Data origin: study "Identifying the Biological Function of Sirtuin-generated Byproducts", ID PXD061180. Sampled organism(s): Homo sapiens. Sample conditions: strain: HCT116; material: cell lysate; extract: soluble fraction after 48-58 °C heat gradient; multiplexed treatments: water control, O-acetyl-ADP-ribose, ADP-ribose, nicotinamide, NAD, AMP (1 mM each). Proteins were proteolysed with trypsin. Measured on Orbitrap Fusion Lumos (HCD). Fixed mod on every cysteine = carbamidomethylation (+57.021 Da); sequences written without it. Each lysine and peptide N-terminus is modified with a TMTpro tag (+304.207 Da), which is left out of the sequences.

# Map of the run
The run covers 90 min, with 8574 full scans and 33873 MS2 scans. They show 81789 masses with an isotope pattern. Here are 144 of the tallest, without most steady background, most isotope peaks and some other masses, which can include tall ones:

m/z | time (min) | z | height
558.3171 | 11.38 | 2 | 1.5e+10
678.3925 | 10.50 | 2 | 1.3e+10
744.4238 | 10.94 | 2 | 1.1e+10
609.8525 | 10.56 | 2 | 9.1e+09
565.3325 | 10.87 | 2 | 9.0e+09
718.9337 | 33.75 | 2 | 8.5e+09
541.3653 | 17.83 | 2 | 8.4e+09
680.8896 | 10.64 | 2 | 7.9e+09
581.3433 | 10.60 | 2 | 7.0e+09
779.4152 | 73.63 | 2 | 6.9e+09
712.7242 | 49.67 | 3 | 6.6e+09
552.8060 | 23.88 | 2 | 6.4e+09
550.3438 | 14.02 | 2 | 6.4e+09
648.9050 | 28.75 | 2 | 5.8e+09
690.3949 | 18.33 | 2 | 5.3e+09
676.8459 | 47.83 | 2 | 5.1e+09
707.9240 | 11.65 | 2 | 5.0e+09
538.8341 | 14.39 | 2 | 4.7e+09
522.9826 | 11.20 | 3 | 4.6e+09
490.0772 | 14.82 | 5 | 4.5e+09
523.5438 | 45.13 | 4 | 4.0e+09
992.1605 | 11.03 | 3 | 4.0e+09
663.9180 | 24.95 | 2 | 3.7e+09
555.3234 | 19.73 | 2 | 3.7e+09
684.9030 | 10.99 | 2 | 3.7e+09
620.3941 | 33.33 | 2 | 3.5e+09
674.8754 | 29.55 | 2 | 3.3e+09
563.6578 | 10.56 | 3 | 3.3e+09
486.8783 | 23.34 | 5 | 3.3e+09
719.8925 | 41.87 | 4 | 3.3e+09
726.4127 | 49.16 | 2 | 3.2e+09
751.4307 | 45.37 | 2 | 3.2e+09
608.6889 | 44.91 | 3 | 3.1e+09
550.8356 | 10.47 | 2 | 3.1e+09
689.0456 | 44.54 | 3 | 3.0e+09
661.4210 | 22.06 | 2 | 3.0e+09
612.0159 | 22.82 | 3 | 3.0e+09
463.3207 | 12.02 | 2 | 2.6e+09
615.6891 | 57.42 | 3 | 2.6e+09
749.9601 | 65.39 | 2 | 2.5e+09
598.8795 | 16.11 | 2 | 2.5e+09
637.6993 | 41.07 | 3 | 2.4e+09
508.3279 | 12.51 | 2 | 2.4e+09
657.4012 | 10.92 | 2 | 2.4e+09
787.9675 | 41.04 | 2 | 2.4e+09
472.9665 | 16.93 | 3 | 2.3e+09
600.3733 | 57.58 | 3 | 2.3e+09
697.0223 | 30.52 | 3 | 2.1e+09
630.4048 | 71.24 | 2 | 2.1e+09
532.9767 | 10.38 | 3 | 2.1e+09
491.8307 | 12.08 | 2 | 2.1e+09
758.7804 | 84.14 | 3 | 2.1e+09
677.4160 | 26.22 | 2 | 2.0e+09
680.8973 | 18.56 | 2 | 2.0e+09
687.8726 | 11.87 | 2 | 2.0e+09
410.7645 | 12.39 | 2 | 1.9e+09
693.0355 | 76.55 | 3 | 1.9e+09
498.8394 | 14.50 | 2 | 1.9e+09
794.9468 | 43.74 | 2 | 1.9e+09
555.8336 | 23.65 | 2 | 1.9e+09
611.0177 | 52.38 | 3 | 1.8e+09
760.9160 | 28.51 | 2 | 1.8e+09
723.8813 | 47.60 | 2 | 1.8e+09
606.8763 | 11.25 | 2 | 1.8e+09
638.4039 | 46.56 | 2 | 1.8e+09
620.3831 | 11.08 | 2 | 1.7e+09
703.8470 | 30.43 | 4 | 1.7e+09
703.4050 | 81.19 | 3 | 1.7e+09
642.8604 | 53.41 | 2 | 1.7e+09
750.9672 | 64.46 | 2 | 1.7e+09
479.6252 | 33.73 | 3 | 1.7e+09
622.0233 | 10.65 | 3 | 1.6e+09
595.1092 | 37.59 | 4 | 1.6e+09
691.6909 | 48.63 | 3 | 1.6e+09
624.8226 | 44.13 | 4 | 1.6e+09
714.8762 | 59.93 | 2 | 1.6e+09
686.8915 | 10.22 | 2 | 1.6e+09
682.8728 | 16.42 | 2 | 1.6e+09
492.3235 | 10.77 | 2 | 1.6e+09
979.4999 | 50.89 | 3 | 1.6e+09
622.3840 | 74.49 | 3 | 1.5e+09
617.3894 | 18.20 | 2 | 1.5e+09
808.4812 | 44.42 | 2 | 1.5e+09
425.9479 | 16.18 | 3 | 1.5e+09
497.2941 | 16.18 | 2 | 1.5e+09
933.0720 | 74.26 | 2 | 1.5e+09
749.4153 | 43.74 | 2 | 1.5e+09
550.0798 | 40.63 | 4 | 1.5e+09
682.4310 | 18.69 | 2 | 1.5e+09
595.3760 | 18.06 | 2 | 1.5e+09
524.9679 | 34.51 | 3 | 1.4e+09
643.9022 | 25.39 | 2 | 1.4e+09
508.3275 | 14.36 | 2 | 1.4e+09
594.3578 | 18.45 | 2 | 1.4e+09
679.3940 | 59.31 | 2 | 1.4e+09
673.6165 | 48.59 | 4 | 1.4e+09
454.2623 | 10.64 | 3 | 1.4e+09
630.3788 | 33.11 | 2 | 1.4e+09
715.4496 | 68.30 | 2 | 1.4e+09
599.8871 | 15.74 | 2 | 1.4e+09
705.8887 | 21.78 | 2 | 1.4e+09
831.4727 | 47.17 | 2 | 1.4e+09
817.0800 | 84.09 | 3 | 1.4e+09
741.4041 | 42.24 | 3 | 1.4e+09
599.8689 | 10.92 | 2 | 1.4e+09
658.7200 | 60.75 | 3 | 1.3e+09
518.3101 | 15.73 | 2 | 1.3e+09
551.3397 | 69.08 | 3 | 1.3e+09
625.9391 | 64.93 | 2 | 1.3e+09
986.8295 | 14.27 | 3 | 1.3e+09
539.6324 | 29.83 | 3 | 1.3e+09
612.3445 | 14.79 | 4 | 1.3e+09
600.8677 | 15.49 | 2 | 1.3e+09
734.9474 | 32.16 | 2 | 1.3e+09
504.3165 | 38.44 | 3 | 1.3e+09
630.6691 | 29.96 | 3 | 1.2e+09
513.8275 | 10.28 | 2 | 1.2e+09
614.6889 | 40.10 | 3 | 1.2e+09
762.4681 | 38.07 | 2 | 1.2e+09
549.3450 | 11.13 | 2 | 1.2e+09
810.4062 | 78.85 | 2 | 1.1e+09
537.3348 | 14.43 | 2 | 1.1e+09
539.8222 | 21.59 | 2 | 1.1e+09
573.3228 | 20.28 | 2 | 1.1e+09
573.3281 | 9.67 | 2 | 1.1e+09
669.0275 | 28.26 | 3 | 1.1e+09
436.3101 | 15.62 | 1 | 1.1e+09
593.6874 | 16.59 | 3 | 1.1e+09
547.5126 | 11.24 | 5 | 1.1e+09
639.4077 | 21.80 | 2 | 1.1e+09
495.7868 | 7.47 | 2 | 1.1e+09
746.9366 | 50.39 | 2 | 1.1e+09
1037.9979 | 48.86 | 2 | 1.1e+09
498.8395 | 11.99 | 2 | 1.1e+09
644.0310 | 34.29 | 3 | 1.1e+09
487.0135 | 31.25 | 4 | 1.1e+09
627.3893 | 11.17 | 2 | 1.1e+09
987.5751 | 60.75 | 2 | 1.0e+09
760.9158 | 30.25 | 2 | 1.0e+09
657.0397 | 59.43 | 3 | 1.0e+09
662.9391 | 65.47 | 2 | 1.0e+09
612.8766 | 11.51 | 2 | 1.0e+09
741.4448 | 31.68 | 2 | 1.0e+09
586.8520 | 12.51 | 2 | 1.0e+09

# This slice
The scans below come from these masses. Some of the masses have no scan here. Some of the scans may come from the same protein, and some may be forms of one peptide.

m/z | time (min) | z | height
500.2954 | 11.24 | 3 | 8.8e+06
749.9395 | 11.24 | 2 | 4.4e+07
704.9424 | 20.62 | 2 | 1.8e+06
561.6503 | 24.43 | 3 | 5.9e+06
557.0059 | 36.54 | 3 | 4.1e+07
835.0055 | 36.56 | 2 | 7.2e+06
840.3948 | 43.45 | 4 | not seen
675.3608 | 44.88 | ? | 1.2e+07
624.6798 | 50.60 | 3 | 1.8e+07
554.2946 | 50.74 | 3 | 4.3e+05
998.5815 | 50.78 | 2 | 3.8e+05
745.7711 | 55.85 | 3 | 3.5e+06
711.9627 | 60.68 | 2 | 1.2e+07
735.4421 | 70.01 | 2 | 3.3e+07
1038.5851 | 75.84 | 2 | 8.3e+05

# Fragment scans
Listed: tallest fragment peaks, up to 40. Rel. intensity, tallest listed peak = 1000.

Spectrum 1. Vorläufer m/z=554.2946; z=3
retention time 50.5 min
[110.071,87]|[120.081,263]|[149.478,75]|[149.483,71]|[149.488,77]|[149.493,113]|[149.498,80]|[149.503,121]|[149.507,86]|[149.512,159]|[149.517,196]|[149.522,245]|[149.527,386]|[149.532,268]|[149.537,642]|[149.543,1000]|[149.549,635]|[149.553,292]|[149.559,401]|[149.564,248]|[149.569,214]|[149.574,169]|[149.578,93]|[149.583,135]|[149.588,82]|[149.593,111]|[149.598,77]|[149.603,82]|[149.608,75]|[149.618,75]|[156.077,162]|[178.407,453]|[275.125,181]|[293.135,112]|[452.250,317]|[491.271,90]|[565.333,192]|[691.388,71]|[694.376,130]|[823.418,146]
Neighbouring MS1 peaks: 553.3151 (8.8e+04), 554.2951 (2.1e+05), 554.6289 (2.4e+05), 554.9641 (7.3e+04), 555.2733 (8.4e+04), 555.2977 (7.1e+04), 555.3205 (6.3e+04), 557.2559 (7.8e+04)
Match: M[Oxidation]LEEFSLVVHH
Reliability: 99%
Identified fragments: immonium H (110.071); immonium F (120.081); y1 (156.077); y2-H2O (275.125); y2 (293.135); b1 (452.250); y4 (491.271); b2 (565.333); y6 (691.388); b3 (694.376); b4 (823.418)

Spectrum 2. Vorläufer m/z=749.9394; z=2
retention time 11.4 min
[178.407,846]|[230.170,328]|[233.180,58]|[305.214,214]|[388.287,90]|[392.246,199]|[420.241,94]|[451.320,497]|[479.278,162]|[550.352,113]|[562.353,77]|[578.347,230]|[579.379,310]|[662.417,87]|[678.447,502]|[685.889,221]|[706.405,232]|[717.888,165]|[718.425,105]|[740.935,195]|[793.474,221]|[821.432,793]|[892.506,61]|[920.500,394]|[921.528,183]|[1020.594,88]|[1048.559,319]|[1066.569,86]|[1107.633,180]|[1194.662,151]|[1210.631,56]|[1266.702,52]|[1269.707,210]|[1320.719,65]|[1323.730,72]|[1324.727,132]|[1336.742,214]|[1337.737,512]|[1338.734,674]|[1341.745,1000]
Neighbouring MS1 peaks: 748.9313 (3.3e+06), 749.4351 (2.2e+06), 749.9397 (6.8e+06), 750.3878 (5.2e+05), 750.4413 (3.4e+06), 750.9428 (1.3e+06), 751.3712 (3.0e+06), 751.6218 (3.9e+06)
Match: DSGIGSVAGK
Reliability: 90%
Identified fragments: tag ion (305.214); a1 (392.246); b1 (420.241); y1 (451.320); a2 (479.278); y3-NH3 (562.353); y3 (579.379); y4 (678.447); parent-H2O^2 (740.935); b6 (821.432); a7 (892.506); b7 (920.500); b9 (1048.559)

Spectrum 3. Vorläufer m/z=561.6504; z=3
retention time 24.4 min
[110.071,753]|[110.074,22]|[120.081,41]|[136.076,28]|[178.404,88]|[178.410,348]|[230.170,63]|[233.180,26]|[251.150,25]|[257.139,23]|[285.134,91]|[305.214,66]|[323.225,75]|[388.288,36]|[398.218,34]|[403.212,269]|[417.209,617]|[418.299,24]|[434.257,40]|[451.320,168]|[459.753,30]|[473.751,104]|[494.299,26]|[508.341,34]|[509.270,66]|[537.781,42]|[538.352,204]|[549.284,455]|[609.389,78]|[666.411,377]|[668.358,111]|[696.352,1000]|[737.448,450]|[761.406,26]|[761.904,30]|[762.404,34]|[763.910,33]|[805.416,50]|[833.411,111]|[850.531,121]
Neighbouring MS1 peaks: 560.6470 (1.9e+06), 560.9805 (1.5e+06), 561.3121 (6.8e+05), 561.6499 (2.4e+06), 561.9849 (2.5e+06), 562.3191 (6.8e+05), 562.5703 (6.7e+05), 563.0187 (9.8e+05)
Match: EDFHLAGASK
Reliability: 99%
Identified fragments: immonium H (110.071); immonium F (120.081); internal HL (251.150); internal FH-CO (257.139); internal FH (285.134); tag ion (305.214); internal FHL (398.218); b4^2 (417.209); b1 (434.257); y1 (451.320); b5^2 (473.751); y7^2 (494.299); b6^2 (509.270); b7^2 (537.781); y2 (538.352); b2 (549.284); y3 (609.389); y4 (666.411); a3 (668.358); b3 (696.352); y5 (737.448); a4 (805.416); b4 (833.411); y6 (850.531)

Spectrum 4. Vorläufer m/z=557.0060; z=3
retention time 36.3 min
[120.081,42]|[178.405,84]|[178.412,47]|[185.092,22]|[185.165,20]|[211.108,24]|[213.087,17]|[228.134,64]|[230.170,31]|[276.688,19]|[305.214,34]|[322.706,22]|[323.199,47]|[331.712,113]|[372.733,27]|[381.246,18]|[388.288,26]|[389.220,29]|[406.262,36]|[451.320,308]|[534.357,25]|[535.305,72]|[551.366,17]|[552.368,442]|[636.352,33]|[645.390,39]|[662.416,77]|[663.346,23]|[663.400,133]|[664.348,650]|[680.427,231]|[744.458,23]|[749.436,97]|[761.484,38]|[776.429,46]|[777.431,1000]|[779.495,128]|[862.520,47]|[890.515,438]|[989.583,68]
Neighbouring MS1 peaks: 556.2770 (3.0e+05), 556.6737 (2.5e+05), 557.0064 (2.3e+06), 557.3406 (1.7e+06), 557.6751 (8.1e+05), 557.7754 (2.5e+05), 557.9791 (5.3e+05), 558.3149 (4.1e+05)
Match: TEELIVQTK
Reliability: 99%
Identified fragments: internal VQ (228.134); y2^2 (276.688); tag ion (305.214); y3-H2O^2 (331.712); y4-H2O^2 (381.246); b1 (406.262); y1 (451.320); y2-H2O (534.357); b2 (535.305); y2 (552.368); a3 (636.352); y3-H2O (662.416); y3-NH3 (663.400); b3 (664.348); y3 (680.427); a4 (749.436); y4-H2O (761.484); b4 (777.431); y4 (779.495); a5 (862.520); b5 (890.515); b6 (989.583)

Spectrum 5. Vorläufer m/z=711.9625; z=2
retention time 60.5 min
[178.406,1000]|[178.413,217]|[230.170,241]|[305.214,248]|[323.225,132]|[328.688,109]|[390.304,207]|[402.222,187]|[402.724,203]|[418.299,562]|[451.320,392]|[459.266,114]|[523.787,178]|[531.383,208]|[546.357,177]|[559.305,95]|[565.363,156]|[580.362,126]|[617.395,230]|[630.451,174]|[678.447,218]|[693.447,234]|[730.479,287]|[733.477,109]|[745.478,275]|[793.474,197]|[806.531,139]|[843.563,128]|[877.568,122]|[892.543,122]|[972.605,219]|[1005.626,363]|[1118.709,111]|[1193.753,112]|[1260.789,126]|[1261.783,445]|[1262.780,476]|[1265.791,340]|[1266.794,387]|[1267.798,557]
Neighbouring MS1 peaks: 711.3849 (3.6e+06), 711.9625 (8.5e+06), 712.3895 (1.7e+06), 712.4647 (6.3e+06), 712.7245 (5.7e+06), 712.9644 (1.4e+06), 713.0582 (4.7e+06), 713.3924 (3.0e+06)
Match: LLVDINK
Reliability: 95%
Identified fragments: tag ion (305.214); a1 (390.304); b1 (418.299); y1 (451.320); b2 (531.383); y2 (565.363); b3 (630.451); y3 (678.447); b4 (745.478); y4 (793.474); y5 (892.543); b6 (972.605); y6 (1005.626)
Apparently also in the isolation window: IQAILEK [z=2] - b2 (546.357); y2 (580.362); b3 (617.395); y3 (693.447); b4 (730.479); y4 (806.531); b5 (843.563); y5 (877.568)

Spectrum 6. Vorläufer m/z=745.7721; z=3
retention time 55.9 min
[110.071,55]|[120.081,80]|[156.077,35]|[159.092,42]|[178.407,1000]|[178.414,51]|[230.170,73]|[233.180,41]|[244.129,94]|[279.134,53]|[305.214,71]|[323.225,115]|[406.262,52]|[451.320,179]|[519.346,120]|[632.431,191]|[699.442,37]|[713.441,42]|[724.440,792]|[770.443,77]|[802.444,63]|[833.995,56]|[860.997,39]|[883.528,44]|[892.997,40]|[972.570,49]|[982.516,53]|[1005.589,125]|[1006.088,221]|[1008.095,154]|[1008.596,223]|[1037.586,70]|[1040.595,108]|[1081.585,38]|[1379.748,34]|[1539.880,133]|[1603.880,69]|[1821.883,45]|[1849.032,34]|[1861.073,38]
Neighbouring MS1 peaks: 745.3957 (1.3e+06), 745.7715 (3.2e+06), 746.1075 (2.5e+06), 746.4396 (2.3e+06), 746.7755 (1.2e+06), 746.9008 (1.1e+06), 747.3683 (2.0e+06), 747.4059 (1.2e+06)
Match: TLLPNEIAIRPM[Oxidation]DK
Reliability: 90%
Identified fragments: tag ion (305.214); b1 (406.262); y1 (451.320); b2 (519.346); b3 (632.431); b10^2 (713.441); parent-CH4SO^3 (724.440); y11-CH4SO^2 (770.443); y11^2 (802.444); b13^2 (892.997); b6 (972.570); y11-CH4SO (1539.880); y11 (1603.880)

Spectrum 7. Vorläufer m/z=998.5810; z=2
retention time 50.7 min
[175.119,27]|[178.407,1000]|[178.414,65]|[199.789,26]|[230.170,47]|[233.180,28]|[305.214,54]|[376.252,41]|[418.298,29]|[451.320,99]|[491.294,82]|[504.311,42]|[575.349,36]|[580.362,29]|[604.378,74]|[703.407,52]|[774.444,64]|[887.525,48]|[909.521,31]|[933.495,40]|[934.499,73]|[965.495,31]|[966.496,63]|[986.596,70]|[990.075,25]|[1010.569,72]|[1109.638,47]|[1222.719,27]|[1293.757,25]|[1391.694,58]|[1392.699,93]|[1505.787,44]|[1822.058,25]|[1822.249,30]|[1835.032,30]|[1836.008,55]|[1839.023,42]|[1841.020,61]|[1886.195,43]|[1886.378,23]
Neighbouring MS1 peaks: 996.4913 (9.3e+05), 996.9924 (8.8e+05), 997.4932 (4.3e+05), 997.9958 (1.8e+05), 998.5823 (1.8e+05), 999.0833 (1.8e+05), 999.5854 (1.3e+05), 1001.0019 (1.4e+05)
Match: AQAQALVTSELEK
Reliability: 99%
Identified fragments: tag ion (305.214); b1 (376.252); y1 (451.320); b2 (504.311); b3 (575.349); y2 (580.362); b4 (703.407); b5 (774.444); b6 (887.525); y5 (909.521); b7 (986.596); parent-NH3^2 (990.075); y6 (1010.569); y7 (1109.638); y8 (1222.719); y9 (1293.757)

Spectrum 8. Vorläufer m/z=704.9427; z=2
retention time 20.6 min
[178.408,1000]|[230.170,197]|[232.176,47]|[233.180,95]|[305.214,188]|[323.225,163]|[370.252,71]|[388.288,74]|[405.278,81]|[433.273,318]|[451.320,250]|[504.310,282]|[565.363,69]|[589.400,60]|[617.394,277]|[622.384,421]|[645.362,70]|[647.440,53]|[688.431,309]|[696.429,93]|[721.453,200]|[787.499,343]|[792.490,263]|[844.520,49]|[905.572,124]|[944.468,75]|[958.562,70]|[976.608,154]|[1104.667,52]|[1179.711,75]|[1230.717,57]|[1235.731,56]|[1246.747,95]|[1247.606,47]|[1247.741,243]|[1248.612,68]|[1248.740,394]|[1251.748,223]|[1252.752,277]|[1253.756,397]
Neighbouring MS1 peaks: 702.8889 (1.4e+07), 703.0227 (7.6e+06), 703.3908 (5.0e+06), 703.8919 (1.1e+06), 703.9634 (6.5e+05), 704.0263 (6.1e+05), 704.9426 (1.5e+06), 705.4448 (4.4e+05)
Match: QALAVGNK
Reliability: 99%
Identified fragments: tag ion (305.214); a1 (405.278); b1 (433.273); y1 (451.320); b2 (504.310); y2 (565.363); a3 (589.400); b3 (617.394); y3 (622.384); b4 (688.431); parent-NH3^2 (696.429); y4 (721.453); b5 (787.499); y5 (792.490); b6 (844.520); y6 (905.572); b7 (958.562); y7 (976.608)

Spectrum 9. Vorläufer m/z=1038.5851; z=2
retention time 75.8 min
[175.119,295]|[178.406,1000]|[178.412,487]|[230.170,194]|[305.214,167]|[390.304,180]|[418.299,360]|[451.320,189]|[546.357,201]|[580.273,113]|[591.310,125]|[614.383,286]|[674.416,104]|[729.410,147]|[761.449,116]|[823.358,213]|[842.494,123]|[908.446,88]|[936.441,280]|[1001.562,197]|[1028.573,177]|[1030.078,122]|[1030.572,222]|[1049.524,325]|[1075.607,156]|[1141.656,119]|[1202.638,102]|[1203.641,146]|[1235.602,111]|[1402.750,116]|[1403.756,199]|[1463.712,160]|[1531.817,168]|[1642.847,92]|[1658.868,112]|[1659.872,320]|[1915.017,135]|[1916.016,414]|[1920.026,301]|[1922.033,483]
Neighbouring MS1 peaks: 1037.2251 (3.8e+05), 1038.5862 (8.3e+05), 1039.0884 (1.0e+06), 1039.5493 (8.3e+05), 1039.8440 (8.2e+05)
Match: IQQSLSNPLSISLTDR
Reliability: 99%
Identified fragments: y1 (175.119); tag ion (305.214); a1 (390.304); b1 (418.299); b2 (546.357); y5 (591.310); b3 (674.416); b4 (761.449); y9 (1001.562); parent-NH3^2 (1030.078); parent-NH3^2 isotope (1030.572); b7 (1075.607); y11 (1202.638); y11 isotope (1203.641); y13 (1402.750); y15 (1658.868)

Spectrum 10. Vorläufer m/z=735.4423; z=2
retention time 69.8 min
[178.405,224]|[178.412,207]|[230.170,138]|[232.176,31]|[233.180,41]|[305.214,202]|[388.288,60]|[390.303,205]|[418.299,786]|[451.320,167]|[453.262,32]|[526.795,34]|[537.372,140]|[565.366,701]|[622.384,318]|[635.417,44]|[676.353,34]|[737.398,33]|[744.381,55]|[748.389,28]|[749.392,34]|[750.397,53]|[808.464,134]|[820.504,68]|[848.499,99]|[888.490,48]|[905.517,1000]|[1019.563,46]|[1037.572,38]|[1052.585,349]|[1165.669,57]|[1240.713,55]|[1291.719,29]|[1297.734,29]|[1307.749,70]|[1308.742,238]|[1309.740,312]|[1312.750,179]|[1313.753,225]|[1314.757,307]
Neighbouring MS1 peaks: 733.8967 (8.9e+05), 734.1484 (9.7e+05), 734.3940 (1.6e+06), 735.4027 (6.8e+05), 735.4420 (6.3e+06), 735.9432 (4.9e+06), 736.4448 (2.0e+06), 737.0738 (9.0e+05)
Match: LFPWGNK
Reliability: 99%
Identified fragments: tag ion (305.214); a1 (390.303); b1 (418.299); y1 (451.320); y5^2 (453.262); y6^2 (526.795); a2 (537.372); b2 (565.366); y3 (622.384); y4 (808.464); a4 (820.504); b4 (848.499); y5-NH3 (888.490); b5 (905.517); b6 (1019.563); y6 (1052.585)

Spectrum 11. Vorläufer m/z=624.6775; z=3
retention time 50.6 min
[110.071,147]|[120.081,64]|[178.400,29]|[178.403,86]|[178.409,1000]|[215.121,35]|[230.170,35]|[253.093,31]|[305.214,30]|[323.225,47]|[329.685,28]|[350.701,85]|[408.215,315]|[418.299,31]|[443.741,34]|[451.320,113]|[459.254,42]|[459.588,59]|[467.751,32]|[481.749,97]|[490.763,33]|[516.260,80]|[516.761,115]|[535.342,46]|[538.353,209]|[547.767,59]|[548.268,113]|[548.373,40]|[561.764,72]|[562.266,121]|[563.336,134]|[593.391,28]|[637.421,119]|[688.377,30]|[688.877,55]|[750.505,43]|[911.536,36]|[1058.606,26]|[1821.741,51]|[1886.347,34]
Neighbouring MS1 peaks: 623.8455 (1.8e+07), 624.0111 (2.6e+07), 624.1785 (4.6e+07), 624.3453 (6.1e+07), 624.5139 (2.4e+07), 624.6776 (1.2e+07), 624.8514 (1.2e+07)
Match: unidentified

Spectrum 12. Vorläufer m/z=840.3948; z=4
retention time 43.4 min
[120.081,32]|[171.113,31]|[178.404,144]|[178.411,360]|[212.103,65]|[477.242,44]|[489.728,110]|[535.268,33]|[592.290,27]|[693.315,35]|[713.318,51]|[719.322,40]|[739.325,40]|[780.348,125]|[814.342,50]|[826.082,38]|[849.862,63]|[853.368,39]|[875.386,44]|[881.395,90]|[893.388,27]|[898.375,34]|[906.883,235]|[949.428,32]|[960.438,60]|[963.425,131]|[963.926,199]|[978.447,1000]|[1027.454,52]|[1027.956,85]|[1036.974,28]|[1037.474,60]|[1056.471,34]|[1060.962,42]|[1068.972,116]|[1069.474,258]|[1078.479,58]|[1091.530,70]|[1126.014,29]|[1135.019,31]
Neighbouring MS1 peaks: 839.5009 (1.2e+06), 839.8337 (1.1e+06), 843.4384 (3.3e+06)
Match: DDGM[Oxidation]NFTQCHTANIQTLIPTSSETNSR
Reliability: 99%
Identified fragments: immonium F (120.081); y4 (477.242); y9^2 (489.728); b2 (535.268); b3 (592.290); y6 (693.315); b4 (739.325); y7 (780.348); b11^2 (814.342); b12^2 (849.862); b5 (853.368); y8 (881.395); b13-NH3^2 (898.375); b13^2 (906.883); y9-H2O (960.438); b14^2 (963.425); b14^2 isotope (963.926); y9 (978.447); b15^2 (1027.454); b15^2 isotope (1027.956); b16-H2O^2 (1068.972); b16-NH3^2 (1069.474); y10 (1091.530); b17-NH3^2 (1126.014)

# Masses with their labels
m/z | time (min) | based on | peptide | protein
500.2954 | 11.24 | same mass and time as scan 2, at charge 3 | DSGIGSVAGK | KNL1
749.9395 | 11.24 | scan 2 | DSGIGSVAGK | KNL1
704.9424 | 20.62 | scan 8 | QALAVGNK | KNL1
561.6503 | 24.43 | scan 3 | EDFHLAGASK | KNL1
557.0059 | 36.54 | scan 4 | TEELIVQTK | NLN
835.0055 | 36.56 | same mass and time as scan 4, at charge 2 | TEELIVQTK | NLN
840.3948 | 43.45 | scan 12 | DDGM[Oxidation]NFTQCHTANIQTLIPTSSETNSR | KNL1
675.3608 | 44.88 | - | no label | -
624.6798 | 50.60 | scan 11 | no label | -
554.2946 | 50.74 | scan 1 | M[Oxidation]LEEFSLVVHH | KNL1
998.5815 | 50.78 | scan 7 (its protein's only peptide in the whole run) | AQAQALVTSELEK | FAM136A (rests on one peptide)
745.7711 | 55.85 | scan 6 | TLLPNEIAIRPM[Oxidation]DK | KNL1
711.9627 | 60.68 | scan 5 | LLVDINK | KNL1
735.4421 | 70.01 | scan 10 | LFPWGNK | SUMF1
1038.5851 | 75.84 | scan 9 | IQQSLSNPLSISLTDR | KNL1

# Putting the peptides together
- Scans 1, 2, 3, 5, 6, 8, 9 and 12: 8 peptides of Outer kinetochore KNL1 complex subunit KNL1 (KNL1, Q8NG31). These scans cover residues 304-330, 573-588, 1132-1141, 1166-1179, 1241-1248, 1719-1728, 1970-1976 and 2225-2235 of its 2342 residues.